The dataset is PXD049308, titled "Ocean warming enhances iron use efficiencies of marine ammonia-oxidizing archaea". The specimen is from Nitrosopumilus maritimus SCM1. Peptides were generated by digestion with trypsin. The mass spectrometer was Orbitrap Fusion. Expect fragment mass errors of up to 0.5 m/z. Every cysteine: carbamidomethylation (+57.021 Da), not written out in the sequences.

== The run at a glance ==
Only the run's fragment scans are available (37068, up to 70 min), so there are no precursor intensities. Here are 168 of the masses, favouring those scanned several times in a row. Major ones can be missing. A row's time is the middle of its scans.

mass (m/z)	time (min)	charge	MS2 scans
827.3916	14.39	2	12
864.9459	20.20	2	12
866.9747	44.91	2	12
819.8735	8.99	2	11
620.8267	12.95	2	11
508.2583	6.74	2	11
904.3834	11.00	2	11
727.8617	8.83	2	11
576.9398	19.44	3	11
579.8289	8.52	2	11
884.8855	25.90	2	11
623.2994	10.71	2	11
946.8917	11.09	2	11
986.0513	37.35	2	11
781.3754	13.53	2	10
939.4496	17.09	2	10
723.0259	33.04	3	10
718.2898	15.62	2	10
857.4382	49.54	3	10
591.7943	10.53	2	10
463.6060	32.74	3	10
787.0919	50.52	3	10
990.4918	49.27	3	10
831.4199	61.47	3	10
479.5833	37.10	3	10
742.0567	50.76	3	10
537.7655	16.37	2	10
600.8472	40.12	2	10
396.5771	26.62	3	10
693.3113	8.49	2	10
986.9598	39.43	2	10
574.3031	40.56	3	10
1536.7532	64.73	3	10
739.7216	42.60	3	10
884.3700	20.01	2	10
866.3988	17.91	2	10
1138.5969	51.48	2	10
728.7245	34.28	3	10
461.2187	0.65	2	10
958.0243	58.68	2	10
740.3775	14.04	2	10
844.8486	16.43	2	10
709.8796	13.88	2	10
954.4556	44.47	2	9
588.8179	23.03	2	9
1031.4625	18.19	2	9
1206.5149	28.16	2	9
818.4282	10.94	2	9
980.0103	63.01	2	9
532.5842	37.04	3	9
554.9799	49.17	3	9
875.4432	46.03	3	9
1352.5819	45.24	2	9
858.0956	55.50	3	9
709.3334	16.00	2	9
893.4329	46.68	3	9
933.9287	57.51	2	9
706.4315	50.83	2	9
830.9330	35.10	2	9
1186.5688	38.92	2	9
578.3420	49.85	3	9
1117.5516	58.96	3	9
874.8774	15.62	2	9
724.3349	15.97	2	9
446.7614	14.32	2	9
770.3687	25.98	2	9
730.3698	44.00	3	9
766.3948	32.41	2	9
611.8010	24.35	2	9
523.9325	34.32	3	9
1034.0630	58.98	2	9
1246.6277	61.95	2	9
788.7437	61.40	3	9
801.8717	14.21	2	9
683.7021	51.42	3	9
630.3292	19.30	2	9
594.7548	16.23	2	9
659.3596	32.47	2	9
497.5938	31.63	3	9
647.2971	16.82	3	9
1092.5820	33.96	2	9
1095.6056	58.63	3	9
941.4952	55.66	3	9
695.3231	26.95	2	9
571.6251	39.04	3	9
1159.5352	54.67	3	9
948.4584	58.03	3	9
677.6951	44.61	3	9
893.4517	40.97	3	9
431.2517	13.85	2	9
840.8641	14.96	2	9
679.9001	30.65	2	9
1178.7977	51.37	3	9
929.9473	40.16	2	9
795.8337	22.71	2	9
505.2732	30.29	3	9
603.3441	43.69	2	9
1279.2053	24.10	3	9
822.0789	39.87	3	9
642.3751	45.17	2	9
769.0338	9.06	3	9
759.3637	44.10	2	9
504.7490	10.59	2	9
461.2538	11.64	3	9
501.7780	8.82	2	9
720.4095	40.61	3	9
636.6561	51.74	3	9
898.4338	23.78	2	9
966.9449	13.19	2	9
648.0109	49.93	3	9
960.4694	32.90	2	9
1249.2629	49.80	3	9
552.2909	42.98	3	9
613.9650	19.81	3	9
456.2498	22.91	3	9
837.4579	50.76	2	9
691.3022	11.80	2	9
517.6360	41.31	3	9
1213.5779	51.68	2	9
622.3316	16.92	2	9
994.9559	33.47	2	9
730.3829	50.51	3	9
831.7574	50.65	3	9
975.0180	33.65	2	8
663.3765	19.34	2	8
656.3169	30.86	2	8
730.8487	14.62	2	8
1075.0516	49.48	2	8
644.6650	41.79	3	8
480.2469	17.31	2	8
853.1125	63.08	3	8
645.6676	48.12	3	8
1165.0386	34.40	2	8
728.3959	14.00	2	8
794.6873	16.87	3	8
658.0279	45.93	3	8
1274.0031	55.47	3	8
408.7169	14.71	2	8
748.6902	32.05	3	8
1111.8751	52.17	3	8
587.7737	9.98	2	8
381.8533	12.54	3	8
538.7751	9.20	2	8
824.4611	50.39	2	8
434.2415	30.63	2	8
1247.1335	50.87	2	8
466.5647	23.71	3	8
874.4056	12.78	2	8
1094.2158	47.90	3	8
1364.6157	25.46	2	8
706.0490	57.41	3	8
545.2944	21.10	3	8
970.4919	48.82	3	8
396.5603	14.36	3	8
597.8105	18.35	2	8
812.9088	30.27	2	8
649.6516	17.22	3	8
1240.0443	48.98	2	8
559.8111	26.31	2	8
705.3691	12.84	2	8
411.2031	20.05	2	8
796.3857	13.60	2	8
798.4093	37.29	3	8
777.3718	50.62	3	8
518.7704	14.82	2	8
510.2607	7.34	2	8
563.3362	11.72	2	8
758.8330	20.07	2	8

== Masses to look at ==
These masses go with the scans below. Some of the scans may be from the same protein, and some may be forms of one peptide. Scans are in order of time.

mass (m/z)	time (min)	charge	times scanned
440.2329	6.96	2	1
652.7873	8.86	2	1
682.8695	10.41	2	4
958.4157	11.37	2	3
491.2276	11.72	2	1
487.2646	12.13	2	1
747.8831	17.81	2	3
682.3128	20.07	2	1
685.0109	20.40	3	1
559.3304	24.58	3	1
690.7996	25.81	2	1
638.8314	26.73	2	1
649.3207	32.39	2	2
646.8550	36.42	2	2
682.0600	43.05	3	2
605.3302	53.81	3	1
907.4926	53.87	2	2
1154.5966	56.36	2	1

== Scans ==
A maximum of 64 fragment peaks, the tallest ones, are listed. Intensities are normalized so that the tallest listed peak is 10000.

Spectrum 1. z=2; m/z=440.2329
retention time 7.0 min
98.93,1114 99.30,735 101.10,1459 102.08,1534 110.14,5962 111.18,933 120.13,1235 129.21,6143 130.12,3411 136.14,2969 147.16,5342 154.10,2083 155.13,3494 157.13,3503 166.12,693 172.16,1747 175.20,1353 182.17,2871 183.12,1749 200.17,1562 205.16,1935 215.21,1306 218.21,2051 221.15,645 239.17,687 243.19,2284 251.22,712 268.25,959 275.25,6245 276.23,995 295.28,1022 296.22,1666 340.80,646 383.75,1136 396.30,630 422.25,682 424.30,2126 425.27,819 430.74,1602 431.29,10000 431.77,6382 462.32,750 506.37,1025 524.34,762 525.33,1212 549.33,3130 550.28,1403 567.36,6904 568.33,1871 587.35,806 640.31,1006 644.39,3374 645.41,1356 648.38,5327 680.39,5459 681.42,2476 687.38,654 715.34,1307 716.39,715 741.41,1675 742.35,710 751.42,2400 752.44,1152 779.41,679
Interpreted peaks: {"y1 +K": 147.16, "y2 +A": 218.21, "y3 +G": 275.25, "y5 +EY": 567.36, "y6 +L": 680.39, "y6 2+": 340.80, "y7 +A": 751.42, "b2 +QA": 200.17, "y1-H2O": 129.21, "b2-H2O": 182.17, "b3-H2O": 295.28, "b3-NH3": 296.22, "b4-H2O": 424.30, "b5-H2O": 587.35, "b6-H2O": 644.39, "b7-H2O": 715.34, "a1": 101.10, "a2": 172.16, "precursor-H2O 2+": 431.29, "immonium Y": 136.14, "y5 isotope": 568.33, "b6-H2O isotope": 645.41, "y6 isotope": 681.42, "y7 isotope": 752.44}
Best match: QALEYGAK (99%)
Protein: phosphoribosylglycinamide formyltransferase 1 (Nmar_1114, A9A4N2)

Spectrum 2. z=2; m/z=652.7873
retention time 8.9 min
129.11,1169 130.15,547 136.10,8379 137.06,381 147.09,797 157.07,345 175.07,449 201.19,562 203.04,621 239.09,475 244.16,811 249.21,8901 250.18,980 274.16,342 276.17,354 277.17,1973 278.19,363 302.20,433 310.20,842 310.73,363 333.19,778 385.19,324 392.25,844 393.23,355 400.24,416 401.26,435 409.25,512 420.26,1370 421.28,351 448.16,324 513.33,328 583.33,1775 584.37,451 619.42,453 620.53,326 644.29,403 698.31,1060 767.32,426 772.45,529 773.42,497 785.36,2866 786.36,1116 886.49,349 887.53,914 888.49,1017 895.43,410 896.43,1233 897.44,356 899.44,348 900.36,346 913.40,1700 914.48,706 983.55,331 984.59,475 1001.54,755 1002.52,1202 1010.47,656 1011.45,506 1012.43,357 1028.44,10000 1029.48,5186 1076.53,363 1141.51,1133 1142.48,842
Interpreted peaks: {"y1 +K": 147.09, "y2 +E": 276.17, "y3 +G": 333.19, "y4 +S": 420.26, "y5 +Y": 583.33, "y6 +D": 698.31, "y7 +S": 785.36, "y8 +Q": 913.40, "y9 +D": 1028.44, "y10 +L": 1141.51, "b2 +YL": 277.17, "b3 +D": 392.25, "y1-H2O": 129.11, "y7-H2O": 767.32, "y8-H2O": 895.43, "y8-NH3": 896.43, "y9-H2O": 1010.47, "a2": 249.21, "a9": 1001.54, "y4 isotope": 421.28, "y5 isotope": 584.37, "y7 isotope": 786.36, "y8-NH3 isotope": 897.44, "y8 isotope": 914.48, "y10 isotope": 1142.48}
Best match: YLDQSDYSGEK (99%)
Protein: Uncharacterized protein (Nmar_1241, A9A1F8)

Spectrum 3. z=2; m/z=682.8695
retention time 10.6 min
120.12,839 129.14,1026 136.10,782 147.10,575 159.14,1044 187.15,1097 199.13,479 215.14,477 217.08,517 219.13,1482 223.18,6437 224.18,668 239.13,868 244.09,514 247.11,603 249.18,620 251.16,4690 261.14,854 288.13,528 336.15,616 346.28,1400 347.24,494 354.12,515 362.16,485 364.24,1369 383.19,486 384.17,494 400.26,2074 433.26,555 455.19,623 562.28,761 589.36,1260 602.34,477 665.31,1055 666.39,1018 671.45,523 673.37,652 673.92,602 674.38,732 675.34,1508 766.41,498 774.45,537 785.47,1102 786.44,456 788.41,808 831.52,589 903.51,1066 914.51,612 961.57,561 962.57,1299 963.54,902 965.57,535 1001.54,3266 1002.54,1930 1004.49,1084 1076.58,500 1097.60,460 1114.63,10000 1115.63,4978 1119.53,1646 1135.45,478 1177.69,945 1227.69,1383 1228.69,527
Interpreted peaks: {"y4": 400.26, "y7 +ASI": 671.45, "y8 +N": 785.47, "y9 +E": 914.51, "y10 +S": 1001.54, "y11 +I": 1114.63, "y12 +I": 1227.69, "b2 +HI": 251.16, "b3 +I": 364.24, "b9": 965.57, "y2-NH3": 215.14, "y11-NH3": 1097.60, "b3-H2O": 346.28, "b4-H2O": 433.26, "b5-H2O": 562.28, "a2": 223.18, "precursor-H2O 2+": 673.92, "y8 isotope": 786.44, "y10 isotope": 1002.54, "y11 isotope": 1115.63, "y12 isotope": 1228.69}
Best match: HIISENASIPAGR (99%)
Protein: Transcriptional regulator protein-like protein (Nmar_1338, A9A2J5)

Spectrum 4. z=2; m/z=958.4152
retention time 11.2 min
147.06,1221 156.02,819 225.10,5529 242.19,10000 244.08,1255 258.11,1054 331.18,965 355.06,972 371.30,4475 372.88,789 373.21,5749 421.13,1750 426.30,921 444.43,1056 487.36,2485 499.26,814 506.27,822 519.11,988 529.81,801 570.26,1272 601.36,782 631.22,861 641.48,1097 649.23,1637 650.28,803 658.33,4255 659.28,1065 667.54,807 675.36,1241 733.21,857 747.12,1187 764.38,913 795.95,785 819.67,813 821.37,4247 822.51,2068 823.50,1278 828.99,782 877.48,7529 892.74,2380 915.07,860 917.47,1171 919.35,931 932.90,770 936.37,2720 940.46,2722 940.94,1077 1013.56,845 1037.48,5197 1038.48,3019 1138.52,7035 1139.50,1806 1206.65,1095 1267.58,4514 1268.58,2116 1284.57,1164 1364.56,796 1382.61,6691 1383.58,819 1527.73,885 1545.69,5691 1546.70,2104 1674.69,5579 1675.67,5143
Interpreted peaks: {"y1 +K": 147.06, "y3 +PE": 373.21, "y4 +N": 487.36, "y5 +N": 601.36, "y6 +G": 658.33, "y7 +Y": 821.37, "y8 +D": 936.37, "y9 +T": 1037.48, "y10 +T": 1138.52, "y11 +E": 1267.58, "y12 +D": 1382.61, "y13 +Y": 1545.69, "y14 +E": 1674.69, "b2 +LQ": 242.19, "b3 +E": 371.30, "b5 +YD": 649.23, "y2-H2O": 258.11, "y8-NH3": 919.35, "y12-H2O": 1364.56, "y13-H2O": 1527.73, "y13-H2O 2+": 764.38, "y14-H2O 2+": 828.99, "b2-NH3": 225.10, "b5-H2O": 631.22, "a4": 506.27, "b5 isotope": 650.28, "y6 isotope": 659.28, "y7 isotope": 822.51, "y9 isotope": 1038.48, "y10 isotope": 1139.50, "y11 isotope": 1268.58, "y12 isotope": 1383.58, "y13 isotope": 1546.70, "y14 isotope": 1675.67}
Best match: LQEYDETTDYGNNPEK (99%)
Protein: Uncharacterized protein (Nmar_0892, A9A277)

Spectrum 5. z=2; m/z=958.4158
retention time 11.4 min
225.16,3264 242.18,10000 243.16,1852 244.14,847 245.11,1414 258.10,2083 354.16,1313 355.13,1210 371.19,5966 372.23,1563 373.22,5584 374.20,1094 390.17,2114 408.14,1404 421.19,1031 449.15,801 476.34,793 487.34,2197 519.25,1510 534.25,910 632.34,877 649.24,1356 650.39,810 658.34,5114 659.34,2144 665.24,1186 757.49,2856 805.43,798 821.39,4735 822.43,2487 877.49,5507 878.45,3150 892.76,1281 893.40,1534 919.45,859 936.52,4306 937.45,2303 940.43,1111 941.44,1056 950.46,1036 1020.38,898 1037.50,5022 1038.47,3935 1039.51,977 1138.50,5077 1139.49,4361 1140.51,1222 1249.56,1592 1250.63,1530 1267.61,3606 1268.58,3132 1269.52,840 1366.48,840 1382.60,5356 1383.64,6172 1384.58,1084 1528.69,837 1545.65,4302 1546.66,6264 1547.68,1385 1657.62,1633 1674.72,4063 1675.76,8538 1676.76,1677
Same precursor as scan 4 and at about the same time. Shared peaks include scan 4's y7, y8, y9, y10, y11, y12, y13 and y14.
Interpreted peaks: {"y3 +PEK": 373.22, "y4 +N": 487.34, "y6 +GN": 658.34, "y7 +Y": 821.39, "y8 +D": 936.52, "y9 +T": 1037.50, "y9 2+": 519.25, "y10 +T": 1138.50, "y11 +E": 1267.61, "y12 +D": 1382.60, "y13 +Y": 1545.65, "y14 +E": 1674.72, "b2 +LQ": 242.18, "b3 +E": 371.19, "b4 +Y": 534.25, "b5 +D": 649.24, "y2-H2O": 258.10, "y8-NH3": 919.45, "y9-NH3": 1020.38, "y11-H2O": 1249.56, "y13-NH3": 1528.69, "y14-NH3": 1657.62, "b2-NH3": 225.16, "b3-NH3": 354.16, "b5-NH3": 632.34, "b3 isotope": 372.23, "y3 isotope": 374.20, "y6 isotope": 659.34, "y7 isotope": 822.43, "y8 isotope": 937.45, "y9 isotope": 1038.47, "y10 isotope": 1139.49, "y11-H2O isotope": 1250.63, "y11 isotope": 1268.58}
Best match: LQEYDETTDYGNNPEK (99%)
Protein: Uncharacterized protein (Nmar_0892, A9A277)

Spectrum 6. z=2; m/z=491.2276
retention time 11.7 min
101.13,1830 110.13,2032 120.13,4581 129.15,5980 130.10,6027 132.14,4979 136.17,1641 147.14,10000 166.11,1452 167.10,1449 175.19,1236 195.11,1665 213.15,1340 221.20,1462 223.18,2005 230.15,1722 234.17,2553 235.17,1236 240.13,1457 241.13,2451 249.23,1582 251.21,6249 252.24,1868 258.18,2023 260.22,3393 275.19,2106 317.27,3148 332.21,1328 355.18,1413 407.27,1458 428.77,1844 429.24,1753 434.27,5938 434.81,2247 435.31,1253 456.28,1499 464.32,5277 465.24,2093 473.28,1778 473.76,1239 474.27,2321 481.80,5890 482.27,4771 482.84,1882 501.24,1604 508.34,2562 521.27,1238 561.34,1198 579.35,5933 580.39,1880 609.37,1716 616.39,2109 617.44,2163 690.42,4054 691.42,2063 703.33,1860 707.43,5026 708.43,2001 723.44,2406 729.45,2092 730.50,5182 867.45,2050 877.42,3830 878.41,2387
Interpreted peaks: {"y1 +K": 147.14, "y2 +I": 260.22, "y3 +G": 317.27, "y4 +F": 464.32, "y5 +D": 579.35, "y6 +Q": 707.43, "y7 +C": 867.45, "y7 2+": 434.27, "b2 +NC": 275.19, "y1-H2O": 129.15, "y5-H2O": 561.34, "b2-NH3": 258.18, "b4-NH3": 501.24, "precursor-H2O 2+": 481.80, "immonium F": 120.13, "y4 isotope": 465.24, "y5 isotope": 580.39, "y6 isotope": 708.43}
Best match: NCQDFGIK (99%)
Protein: 3-isopropylmalate dehydratase (Nmar_0422, A9A5B9)

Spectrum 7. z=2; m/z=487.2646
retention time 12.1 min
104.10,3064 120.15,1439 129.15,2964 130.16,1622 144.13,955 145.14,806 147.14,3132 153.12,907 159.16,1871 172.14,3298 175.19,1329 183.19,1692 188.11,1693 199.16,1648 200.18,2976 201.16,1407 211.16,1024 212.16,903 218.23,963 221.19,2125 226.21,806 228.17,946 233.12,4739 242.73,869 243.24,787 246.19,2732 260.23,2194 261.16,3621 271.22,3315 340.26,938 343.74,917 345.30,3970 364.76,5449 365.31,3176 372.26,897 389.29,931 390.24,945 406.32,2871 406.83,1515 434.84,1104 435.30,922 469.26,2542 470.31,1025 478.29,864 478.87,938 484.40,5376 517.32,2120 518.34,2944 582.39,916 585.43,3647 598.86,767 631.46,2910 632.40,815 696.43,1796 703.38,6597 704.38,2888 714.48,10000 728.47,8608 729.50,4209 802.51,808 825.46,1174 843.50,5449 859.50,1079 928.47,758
Interpreted peaks: {"y1 +K": 147.14, "y2 +I": 260.23, "y3 +E": 389.29, "y4 +E": 518.34, "y5 +I": 631.46, "y6 +P": 728.47, "y6 2+": 364.76, "b2 +SG": 145.14, "b3 +T": 246.19, "b6 +PIE": 585.43, "b7 +E": 714.48, "y1-H2O": 129.15, "y2-NH3": 243.24, "y3-NH3": 372.26, "b3-H2O": 228.17, "b7-H2O": 696.43, "a3": 218.23, "precursor-H2O 2+": 478.29, "y5 isotope": 632.40, "y6 isotope": 729.50}
Best match: SGTPIEEIK (99%)
Protein: 3-isopropylmalate dehydratase (Nmar_0422, A9A5B9)

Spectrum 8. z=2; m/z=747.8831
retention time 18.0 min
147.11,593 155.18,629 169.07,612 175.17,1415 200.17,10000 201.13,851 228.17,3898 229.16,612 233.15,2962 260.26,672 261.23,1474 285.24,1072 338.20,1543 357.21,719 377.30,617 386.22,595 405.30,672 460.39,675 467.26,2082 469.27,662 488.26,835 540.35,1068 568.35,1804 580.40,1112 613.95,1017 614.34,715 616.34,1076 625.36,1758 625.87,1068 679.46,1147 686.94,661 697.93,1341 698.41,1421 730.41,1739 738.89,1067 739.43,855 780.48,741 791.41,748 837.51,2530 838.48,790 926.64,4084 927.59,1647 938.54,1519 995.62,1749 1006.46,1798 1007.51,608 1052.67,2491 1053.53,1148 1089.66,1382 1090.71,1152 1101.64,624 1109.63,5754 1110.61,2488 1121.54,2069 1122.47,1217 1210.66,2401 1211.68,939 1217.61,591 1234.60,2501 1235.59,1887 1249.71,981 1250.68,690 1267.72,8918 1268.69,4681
Interpreted peaks: {"y1 +R": 175.17, "y2 +Y": 338.20, "y3 +E": 467.26, "y4 +I": 580.40, "y5 +V": 679.46, "y6 +T": 780.48, "y7 +G": 837.51, "y8 +T": 938.54, "y9 +G": 995.62, "y10 +G": 1052.67, "y11 +G": 1109.63, "y12 +T": 1210.66, "y13 +G": 1267.72, "b2 +NI": 228.17, "b3 +G": 285.24, "b4 +T": 386.22, "y13-H2O": 1249.71, "b7-NH3": 540.35, "b9-NH3": 698.41, "a2": 200.17, "precursor-H2O 2+": 738.89, "y7 isotope": 838.48, "y10 isotope": 1053.53, "y11 isotope": 1110.61, "y12 isotope": 1211.68, "y13 isotope": 1268.69}
Best match: NIGTGGGTGTVIEYR (99%)
Protein: 3-isopropylmalate dehydratase (Nmar_0422, A9A5B9)

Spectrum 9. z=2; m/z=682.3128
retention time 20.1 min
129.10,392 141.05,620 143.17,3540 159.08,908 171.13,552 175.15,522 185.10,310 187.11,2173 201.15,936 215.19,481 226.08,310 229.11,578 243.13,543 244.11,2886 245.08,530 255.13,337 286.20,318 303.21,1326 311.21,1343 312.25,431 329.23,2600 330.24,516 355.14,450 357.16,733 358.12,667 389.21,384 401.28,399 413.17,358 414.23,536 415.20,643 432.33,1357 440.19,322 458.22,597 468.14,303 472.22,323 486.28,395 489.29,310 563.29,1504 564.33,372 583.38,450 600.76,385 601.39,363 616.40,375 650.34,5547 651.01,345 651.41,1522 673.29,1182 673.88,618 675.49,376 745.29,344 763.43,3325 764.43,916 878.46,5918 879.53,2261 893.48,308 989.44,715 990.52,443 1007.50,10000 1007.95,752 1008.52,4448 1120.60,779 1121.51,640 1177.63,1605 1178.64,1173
Interpreted peaks: {"y1 +R": 175.15, "y2 +Q": 303.21, "y3 +E": 432.33, "y4 +M": 563.29, "y5 +S": 650.34, "y6 +L": 763.43, "y7 +D": 878.46, "y8 +E": 1007.50, "y9 +I": 1120.60, "y10 +G": 1177.63, "b2 +GE": 187.11, "b3 +G": 244.11, "b4 +I": 357.16, "b5 +E": 486.28, "b6 +D": 601.39, "y2-NH3": 286.20, "y3-H2O": 414.23, "y3-NH3": 415.20, "y8-H2O": 989.44, "b3-H2O": 226.08, "b6-H2O": 583.38, "a2": 159.08, "a4": 329.23, "a5": 458.22, "precursor-H2O 2+": 673.29, "y4 isotope": 564.33, "y6 isotope": 764.43, "y7 isotope": 879.53, "y9 isotope": 1121.51, "y10 isotope": 1178.64}
Best match: GEGIEDLSMEQR (99%)
Protein: 3-isopropylmalate dehydratase (Nmar_0422, A9A5B9)

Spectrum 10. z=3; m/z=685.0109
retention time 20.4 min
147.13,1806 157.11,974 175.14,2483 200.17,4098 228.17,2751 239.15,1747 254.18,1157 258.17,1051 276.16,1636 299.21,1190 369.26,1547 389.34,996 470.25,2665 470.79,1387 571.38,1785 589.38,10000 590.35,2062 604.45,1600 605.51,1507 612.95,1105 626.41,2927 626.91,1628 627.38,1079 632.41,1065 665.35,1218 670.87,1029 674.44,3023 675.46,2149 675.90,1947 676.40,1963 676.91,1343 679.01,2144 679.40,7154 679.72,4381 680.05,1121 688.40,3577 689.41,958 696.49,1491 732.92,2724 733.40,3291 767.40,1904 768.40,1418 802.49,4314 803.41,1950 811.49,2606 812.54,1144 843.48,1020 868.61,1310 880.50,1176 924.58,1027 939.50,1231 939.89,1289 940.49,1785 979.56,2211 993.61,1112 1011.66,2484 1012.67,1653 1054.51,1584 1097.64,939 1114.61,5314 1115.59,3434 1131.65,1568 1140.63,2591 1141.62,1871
Interpreted peaks: {"y1 +R": 175.14, "y5": 589.38, "y6 +V": 688.40, "y7 +N": 802.49, "y8 +H": 939.50, "y8 2+": 470.25, "y9 +D": 1054.51, "b2 +RP": 254.18, "b3 +D": 369.26, "b6 +LTI": 696.49, "b7 +A": 767.40, "b8 +T": 868.61, "b10 +MD": 1114.61, "b11 2+ +H": 626.41, "b13 2+ +NV": 732.92, "y1-H2O": 157.11, "b12-H2O 2+": 674.44, "y5 isotope": 590.35, "y6 isotope": 689.41, "y7 isotope": 803.41, "b10 isotope": 1115.59}
Best match: RPDLTIATMDHNVPTTDR (99%)
Protein: 3-isopropylmalate dehydratase (Nmar_0422, A9A5B9)

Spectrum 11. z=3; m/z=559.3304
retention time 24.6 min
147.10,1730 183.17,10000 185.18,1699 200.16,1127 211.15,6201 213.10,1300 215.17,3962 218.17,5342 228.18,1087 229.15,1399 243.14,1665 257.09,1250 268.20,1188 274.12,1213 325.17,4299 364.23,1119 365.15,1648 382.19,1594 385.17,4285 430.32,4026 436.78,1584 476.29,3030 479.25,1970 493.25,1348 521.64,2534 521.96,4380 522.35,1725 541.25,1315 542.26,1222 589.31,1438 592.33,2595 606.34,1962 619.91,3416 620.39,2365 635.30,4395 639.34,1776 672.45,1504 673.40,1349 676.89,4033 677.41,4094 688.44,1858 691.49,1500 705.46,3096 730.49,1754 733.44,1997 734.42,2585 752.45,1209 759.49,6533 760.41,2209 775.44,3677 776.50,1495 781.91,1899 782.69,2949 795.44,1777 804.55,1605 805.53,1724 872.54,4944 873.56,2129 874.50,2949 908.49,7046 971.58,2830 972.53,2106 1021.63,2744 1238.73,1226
Interpreted peaks: {"y1 +K": 147.10, "y2 +A": 218.17, "y4 +PD": 430.32, "y7 +SNK": 759.49, "y8 +I": 872.54, "y8 2+": 436.78, "y9 +V": 971.58, "y12 +PAV": 1238.73, "y12 2+": 619.91, "y13 2+ +N": 676.89, "y14 2+ +I": 733.44, "y15 2+ +P": 781.91, "y15 3+": 521.96, "b2 +IP": 211.15, "b6": 606.34, "b7 +V": 705.46, "b8 +V": 804.55, "y2-H2O": 200.16, "b7-NH3": 688.44, "a2": 183.17, "y6 or b13 2+": 672.45, "y7 isotope": 760.41, "y8 isotope": 873.56, "y9 isotope": 972.53}
Best match: IPINPAVVISNKPDAK (99%)
Protein: phosphoribosylglycinamide formyltransferase 1 (Nmar_1114, A9A4N2)

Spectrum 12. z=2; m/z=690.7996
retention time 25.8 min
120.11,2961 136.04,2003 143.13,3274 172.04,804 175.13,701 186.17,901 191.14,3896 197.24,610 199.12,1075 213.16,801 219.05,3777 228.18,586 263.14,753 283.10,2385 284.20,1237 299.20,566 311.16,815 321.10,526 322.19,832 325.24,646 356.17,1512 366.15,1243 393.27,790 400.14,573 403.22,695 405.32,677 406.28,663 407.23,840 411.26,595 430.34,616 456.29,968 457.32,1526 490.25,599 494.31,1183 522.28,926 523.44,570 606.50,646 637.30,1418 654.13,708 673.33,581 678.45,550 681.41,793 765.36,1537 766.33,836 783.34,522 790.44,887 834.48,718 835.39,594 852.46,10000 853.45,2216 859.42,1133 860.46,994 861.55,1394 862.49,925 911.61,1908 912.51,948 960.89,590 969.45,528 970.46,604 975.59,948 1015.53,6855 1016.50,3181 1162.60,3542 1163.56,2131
Interpreted peaks: {"y1 +R": 175.13, "y2 +F": 322.19, "y3 +A": 393.27, "y4 +E": 522.28, "y5 +D": 637.30, "y6 +Q": 765.36, "y7 +S": 852.46, "y8 +Y": 1015.53, "y9 +F": 1162.60, "b2 +SM": 219.05, "b3 +F": 366.15, "b7": 859.42, "y7-H2O": 834.48, "b8-H2O": 970.46, "a2": 191.14, "immonium F": 120.11, "immonium Y": 136.04, "y6 isotope": 766.33, "y7 isotope": 853.45, "y8 isotope": 1016.50, "y9 isotope": 1163.56}
Best match: SMFYSQDEAFR (99%)
Protein: Transcriptional regulator protein-like protein (Nmar_1338, A9A2J5)

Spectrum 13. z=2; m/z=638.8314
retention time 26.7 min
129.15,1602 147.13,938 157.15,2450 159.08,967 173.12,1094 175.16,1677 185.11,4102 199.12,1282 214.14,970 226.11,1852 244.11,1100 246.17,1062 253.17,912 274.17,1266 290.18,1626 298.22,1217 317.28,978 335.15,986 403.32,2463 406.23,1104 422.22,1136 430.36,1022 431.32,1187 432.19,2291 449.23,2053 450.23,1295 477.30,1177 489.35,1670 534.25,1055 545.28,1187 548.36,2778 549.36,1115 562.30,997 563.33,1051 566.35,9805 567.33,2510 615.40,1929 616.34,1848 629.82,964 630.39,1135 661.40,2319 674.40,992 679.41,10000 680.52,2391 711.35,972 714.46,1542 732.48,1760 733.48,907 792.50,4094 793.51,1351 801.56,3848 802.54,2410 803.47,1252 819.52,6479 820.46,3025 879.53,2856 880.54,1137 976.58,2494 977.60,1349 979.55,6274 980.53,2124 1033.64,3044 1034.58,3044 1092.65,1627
Interpreted peaks: {"y1 +R": 175.16, "y2 +D": 290.18, "y3 +I": 403.32, "y4 +Y": 566.35, "y5 +I": 679.41, "y6 +L": 792.50, "y7 +S": 879.53, "y8 +P": 976.58, "y9 +G": 1033.64, "b2 +EN": 244.11, "b7": 711.35, "y1-H2O": 157.15, "y4-H2O": 548.36, "y5-H2O": 661.40, "b2-H2O": 226.11, "precursor-H2O 2+": 629.82, "y4-H2O isotope": 549.36, "y4 isotope": 567.33, "y5 isotope": 680.52, "y6 isotope": 793.51, "y7 isotope": 880.54, "y8 isotope": 977.60}
Best match: ENGPSLIYIDR (99%)
Protein: 3-isopropylmalate dehydratase (Nmar_0422, A9A5B9)

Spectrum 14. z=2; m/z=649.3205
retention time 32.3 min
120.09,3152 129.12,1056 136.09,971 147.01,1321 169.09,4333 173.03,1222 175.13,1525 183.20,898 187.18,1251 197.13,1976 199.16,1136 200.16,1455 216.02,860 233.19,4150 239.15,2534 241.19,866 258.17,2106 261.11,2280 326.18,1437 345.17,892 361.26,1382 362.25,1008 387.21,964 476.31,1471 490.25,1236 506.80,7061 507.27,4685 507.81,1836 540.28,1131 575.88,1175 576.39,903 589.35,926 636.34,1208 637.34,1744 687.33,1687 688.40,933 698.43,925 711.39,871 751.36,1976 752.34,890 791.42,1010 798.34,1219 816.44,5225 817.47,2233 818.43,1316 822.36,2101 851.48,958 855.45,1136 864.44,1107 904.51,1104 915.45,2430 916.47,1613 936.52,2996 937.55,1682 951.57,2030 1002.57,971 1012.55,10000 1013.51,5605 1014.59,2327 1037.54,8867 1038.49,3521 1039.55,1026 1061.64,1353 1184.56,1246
Interpreted peaks: {"y1 +R": 175.13, "y2 +W": 361.26, "y3 +E": 490.25, "y4 +F": 637.34, "y5 +N": 751.36, "y6 +A": 822.36, "y7 +N": 936.52, "y8 +T": 1037.54, "y9 +F": 1184.56, "b2 +IF": 261.11, "b4 +TN": 476.31, "b7-NH3": 791.42, "a2": 233.19, "immonium F": 120.09, "y5 isotope": 752.34, "y8 isotope": 1038.49}
Best match: IFTNANFEWR (99%)
Protein: 3-isopropylmalate dehydratase (Nmar_0422, A9A5B9)

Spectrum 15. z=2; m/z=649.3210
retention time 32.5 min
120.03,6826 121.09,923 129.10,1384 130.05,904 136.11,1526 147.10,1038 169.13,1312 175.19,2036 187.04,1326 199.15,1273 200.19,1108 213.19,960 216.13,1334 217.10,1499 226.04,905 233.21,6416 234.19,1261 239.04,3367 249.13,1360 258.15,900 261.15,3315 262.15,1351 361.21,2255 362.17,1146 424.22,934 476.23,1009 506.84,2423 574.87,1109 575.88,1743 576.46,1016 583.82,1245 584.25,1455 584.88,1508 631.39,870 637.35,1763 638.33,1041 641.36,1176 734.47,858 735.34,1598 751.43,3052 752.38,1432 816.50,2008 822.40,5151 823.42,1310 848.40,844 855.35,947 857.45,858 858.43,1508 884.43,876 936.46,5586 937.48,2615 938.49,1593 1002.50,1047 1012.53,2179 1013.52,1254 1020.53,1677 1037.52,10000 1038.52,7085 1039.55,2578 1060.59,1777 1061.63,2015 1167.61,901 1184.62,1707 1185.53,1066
The same precursor as scan 14 and at about the same time. Shared peaks include scan 14's y1, y2, y4, y5, y6, y7, y8 and y9.
Interpreted peaks: {"y1 +R": 175.19, "y2 +W": 361.21, "y4 +FE": 637.35, "y5 +N": 751.43, "y6 +A": 822.40, "y7 +N": 936.46, "y8 +T": 1037.52, "y9 +F": 1184.62, "b2 +IF": 261.15, "b4 +TN": 476.23, "y8-NH3": 1020.53, "a2": 233.21, "immonium F": 120.03, "y5 isotope": 752.38, "y6 isotope": 823.42, "y8 isotope": 1038.52, "y9 isotope": 1185.53}
Best match: IFTNANFEWR (99%)
Protein: 3-isopropylmalate dehydratase (Nmar_0422, A9A5B9)

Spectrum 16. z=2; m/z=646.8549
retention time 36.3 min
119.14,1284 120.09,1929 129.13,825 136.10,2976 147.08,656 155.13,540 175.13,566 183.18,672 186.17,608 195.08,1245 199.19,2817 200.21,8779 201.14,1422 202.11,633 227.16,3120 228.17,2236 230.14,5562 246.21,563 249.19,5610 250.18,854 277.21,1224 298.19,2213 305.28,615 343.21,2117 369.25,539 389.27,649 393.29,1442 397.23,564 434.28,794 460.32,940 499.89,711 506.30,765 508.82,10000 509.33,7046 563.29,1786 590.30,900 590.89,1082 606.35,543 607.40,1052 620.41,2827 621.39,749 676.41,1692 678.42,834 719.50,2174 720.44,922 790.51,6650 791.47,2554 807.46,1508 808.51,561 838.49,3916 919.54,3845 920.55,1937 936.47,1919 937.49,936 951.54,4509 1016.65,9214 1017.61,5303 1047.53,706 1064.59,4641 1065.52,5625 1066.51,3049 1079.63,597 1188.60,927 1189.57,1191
Interpreted peaks: {"y1 +R": 175.13, "y2 +A": 246.21, "y3 +F": 393.29, "y4 +L": 506.30, "y5 +N": 620.41, "y6 +V": 719.50, "y7 +A": 790.51, "y8 +E": 919.54, "y8 2+": 460.32, "y9 +P": 1016.65, "y9 2+": 508.82, "y10 2+ +Y": 590.30, "b2 +IY": 277.21, "b9": 1047.53, "y9-H2O 2+": 499.89, "a2": 249.19, "immonium F": 120.09, "immonium Y": 136.10, "y5 isotope": 621.39, "y6 isotope": 720.44, "y7 isotope": 791.47, "y8 isotope": 920.55, "y9 isotope": 1017.61}
Best match: IYPEAVNLFAR (99%)
Protein: phosphoribosylglycinamide formyltransferase 1 (Nmar_1114, A9A4N2)

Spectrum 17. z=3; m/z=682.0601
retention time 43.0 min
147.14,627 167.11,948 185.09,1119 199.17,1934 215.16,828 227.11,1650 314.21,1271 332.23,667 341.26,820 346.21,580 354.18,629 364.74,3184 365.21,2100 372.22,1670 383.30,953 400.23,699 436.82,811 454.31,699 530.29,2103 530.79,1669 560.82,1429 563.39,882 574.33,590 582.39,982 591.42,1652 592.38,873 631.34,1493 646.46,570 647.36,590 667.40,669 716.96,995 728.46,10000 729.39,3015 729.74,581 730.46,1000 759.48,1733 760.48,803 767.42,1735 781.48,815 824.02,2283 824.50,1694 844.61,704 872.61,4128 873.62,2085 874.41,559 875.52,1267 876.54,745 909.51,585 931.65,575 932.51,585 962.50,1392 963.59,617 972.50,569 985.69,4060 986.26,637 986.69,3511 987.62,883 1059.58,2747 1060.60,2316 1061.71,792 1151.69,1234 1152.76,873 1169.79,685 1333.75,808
Interpreted peaks: {"y1 +K": 147.14, "y3 +AQ": 346.21, "y6 +GLD": 631.34, "y7 +P": 728.46, "y7 2+": 364.74, "y8 +F": 875.52, "y9 +S": 962.50, "y10 +P": 1059.58, "y10 2+": 530.29, "y17 2+": 909.51, "b2 +II": 227.11, "b3 +N": 341.26, "b4 +I": 454.31, "b5 +H": 591.42, "b7 +PA": 759.48, "b8 +L": 872.61, "b8 2+": 436.82, "b9 +L": 985.69, "b11 +PS": 1169.79, "b11-H2O": 1151.69, "a2": 199.17, "a5": 563.39, "a8": 844.61, "y7 isotope": 729.39, "b7 isotope": 760.48, "b8 isotope": 873.62, "y9 isotope": 963.59, "y10 isotope": 1060.60, "b11-H2O isotope": 1152.76}
Best match: IINIHPALLPSFPGLDAQK (99%)
Protein: phosphoribosylglycinamide formyltransferase 1 (Nmar_1114, A9A4N2)

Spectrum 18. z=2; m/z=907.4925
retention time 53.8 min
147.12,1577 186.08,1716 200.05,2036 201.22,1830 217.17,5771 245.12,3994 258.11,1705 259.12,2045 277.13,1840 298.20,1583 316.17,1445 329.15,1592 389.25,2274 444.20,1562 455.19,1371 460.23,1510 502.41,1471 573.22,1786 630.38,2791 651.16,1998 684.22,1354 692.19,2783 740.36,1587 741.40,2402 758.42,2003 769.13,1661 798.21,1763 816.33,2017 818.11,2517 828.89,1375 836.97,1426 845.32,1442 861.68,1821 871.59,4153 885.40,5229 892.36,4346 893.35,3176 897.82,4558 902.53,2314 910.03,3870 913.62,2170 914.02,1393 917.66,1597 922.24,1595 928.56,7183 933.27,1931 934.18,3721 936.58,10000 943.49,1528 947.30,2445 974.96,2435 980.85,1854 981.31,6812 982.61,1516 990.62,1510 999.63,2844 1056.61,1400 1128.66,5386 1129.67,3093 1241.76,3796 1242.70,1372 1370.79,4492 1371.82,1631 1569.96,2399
Interpreted peaks: {"y1 +K": 147.12, "y3 +LE": 389.25, "y4 +I": 502.41, "y5 +Q": 630.38, "y6 +Q": 758.42, "y7 +L": 871.59, "y8 +Q": 999.63, "y9 +E": 1128.66, "y10 +I": 1241.76, "y11 +E": 1370.79, "y13 +AQ": 1569.96, "b2 +MI": 245.12, "b3 +A": 316.17, "b4 +Q": 444.20, "b5 +E": 573.22, "b8 +IEQ": 943.49, "b9 +L": 1056.61, "y2-H2O": 258.11, "y2-NH3": 259.12, "y8-NH3": 982.61, "b3-H2O": 298.20, "a2": 217.17, "y9 isotope": 1129.67, "y10 isotope": 1242.70, "y11 isotope": 1371.82}
Best match: MIAQEIEQLQQILEK (99%)
Protein: Uncharacterized protein (Nmar_0892, A9A277)

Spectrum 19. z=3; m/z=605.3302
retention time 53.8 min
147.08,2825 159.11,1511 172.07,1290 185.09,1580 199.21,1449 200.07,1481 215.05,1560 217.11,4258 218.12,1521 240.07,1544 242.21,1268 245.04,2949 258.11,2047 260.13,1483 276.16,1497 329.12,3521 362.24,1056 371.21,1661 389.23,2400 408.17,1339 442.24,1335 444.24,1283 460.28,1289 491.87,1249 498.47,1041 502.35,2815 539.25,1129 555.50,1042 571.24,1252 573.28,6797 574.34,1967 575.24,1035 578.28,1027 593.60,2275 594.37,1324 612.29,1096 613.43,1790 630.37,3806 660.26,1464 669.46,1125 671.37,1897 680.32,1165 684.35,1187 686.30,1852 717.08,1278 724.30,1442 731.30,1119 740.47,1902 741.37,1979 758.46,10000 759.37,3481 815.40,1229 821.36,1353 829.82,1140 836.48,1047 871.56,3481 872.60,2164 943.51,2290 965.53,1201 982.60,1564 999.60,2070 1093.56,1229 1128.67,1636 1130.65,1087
Same neutral mass as scan 18, at another charge and at about the same time. The peaks in common include that scan's y1, y3, y4, y5, y6, y7, y8 and y9.
Interpreted peaks: {"y1 +K": 147.08, "y2 +E": 276.16, "y3 +L": 389.23, "y4 +I": 502.35, "y5 +Q": 630.37, "y6 +Q": 758.46, "y7 +L": 871.56, "y8 +Q": 999.60, "y9 +E": 1128.67, "b4": 444.24, "b5 +E": 573.28, "b7 +IE": 815.40, "b7 2+": 408.17, "b8 +Q": 943.51, "y3-H2O": 371.21, "y6-H2O": 740.47, "y8-NH3": 982.60, "a2": 217.11, "b6 or y11 2+": 686.30, "b5 isotope": 574.34, "y6 isotope": 759.37, "y7 isotope": 872.60}
Best match: MIAQEIEQLQQILEK (99%)
Protein: Uncharacterized protein (Nmar_0892, A9A277)

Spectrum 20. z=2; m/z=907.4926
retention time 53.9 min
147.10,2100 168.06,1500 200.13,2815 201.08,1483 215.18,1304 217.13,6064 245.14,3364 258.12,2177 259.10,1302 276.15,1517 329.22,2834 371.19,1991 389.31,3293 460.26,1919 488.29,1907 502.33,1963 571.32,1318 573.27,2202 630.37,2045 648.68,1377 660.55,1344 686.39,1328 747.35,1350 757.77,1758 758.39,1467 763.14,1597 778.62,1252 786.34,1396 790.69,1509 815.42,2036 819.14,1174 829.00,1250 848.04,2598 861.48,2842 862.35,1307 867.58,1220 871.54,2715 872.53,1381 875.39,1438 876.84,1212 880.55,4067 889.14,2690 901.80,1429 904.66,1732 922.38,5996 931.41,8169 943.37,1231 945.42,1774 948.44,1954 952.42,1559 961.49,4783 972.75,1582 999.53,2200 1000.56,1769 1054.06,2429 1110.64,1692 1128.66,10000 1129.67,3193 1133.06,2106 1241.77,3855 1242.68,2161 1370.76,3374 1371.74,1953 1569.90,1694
The same precursor as scan 18 and at about the same time. The peaks in common include that scan's y5, y6, y7, y8, y9, y10, y11 and y13.
Interpreted peaks: {"y1 +K": 147.10, "y2 +E": 276.15, "y3 +L": 389.31, "y4 +I": 502.33, "y5 +Q": 630.37, "y6 +Q": 758.39, "y7 +L": 871.54, "y8 +Q": 999.53, "y9 +E": 1128.66, "y10 +I": 1241.77, "y11 +E": 1370.76, "y13 +AQ": 1569.90, "b2 +MI": 245.14, "b5 +AQE": 573.27, "b6 +I": 686.39, "b7 +E": 815.42, "b8 +Q": 943.37, "y2-H2O": 258.12, "y3-H2O": 371.19, "y9-H2O": 1110.64, "a2": 217.13, "y7 isotope": 872.53, "y8 isotope": 1000.56, "y9 isotope": 1129.67, "y10 isotope": 1242.68, "y11 isotope": 1371.74}
Best match: MIAQEIEQLQQILEK (99%)
Protein: Uncharacterized protein (Nmar_0892, A9A277)

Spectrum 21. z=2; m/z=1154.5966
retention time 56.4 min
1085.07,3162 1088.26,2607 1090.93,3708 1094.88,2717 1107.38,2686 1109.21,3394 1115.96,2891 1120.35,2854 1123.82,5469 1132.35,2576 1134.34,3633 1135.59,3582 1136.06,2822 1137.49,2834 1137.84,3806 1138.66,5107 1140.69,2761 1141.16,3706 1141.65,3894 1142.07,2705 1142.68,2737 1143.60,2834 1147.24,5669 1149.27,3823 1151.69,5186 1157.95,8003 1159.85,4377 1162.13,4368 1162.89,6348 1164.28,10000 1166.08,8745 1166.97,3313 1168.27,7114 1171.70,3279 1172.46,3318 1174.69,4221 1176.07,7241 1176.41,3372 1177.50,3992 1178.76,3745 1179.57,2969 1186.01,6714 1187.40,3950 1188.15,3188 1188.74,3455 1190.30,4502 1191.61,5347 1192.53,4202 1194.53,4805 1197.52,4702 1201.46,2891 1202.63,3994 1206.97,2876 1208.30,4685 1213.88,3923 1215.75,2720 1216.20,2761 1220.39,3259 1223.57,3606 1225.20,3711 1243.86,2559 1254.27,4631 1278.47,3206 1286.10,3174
Interpreted peaks: {"b10": 1123.82}
Best match: VRRPDLTIATMDHNVPTTDR (40%)
Protein: 3-isopropylmalate dehydratase (Nmar_0422, A9A5B9), if the peptide is right

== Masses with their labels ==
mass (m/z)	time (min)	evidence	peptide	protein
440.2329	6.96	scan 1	QALEYGAK	phosphoribosylglycinamide formyltransferase 1 (A9A4N2)
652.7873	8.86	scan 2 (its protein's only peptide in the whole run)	YLDQSDYSGEK	Uncharacterized protein (A9A1F8) (rests on one peptide)
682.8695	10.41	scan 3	HIISENASIPAGR	Transcriptional regulator protein-like protein (A9A2J5)
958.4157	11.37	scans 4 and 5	LQEYDETTDYGNNPEK	Uncharacterized protein (A9A277)
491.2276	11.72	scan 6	NCQDFGIK	3-isopropylmalate dehydratase (A9A5B9)
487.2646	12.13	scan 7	SGTPIEEIK	3-isopropylmalate dehydratase (A9A5B9)
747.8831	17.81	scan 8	NIGTGGGTGTVIEYR	3-isopropylmalate dehydratase (A9A5B9)
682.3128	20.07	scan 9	GEGIEDLSMEQR	3-isopropylmalate dehydratase (A9A5B9)
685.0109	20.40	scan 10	RPDLTIATMDHNVPTTDR	3-isopropylmalate dehydratase (A9A5B9)
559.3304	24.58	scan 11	IPINPAVVISNKPDAK	phosphoribosylglycinamide formyltransferase 1 (A9A4N2)
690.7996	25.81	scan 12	SMFYSQDEAFR	Transcriptional regulator protein-like protein (A9A2J5)
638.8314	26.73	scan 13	ENGPSLIYIDR	3-isopropylmalate dehydratase (A9A5B9)
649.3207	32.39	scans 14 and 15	IFTNANFEWR	3-isopropylmalate dehydratase (A9A5B9)
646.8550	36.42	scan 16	IYPEAVNLFAR	phosphoribosylglycinamide formyltransferase 1 (A9A4N2)
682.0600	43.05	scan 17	IINIHPALLPSFPGLDAQK	phosphoribosylglycinamide formyltransferase 1 (A9A4N2)
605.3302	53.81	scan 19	MIAQEIEQLQQILEK	Uncharacterized protein (A9A277)
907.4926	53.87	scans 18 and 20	MIAQEIEQLQQILEK	Uncharacterized protein (A9A277)
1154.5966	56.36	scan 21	VRRPDLTIATMDHNVPTTDR (only a guess)	3-isopropylmalate dehydratase (A9A5B9), if the peptide is right

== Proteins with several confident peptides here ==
- Scans 1, 11, 16 and 17: 4 peptides of phosphoribosylglycinamide formyltransferase 1 (Nmar_1114, A9A4N2). These scans cover residues 13-28, 96-122 and 168-178 of its 191 residues.
- Scans 3 and 12: 2 peptides of Transcriptional regulator protein-like protein (Nmar_1338, A9A2J5). These scans cover residues 167-179 and 231-241 of its 265 residues.
- Scans 4, 5, 18, 19 and 20: 2 peptides of Uncharacterized protein (Nmar_0892, A9A277). These scans cover residues 134-148 and 150-165 of its 178 residues.
- Scans 6, 7, 8, 9, 10, 13, 14 and 15: 7 peptides of 3-isopropylmalate dehydratase (Nmar_0422, A9A5B9). These scans cover residues 19-29, 53-70, 89-96, 192-218, 333-341 and 397-406 of its 471 residues. Scan 21 may belong here too.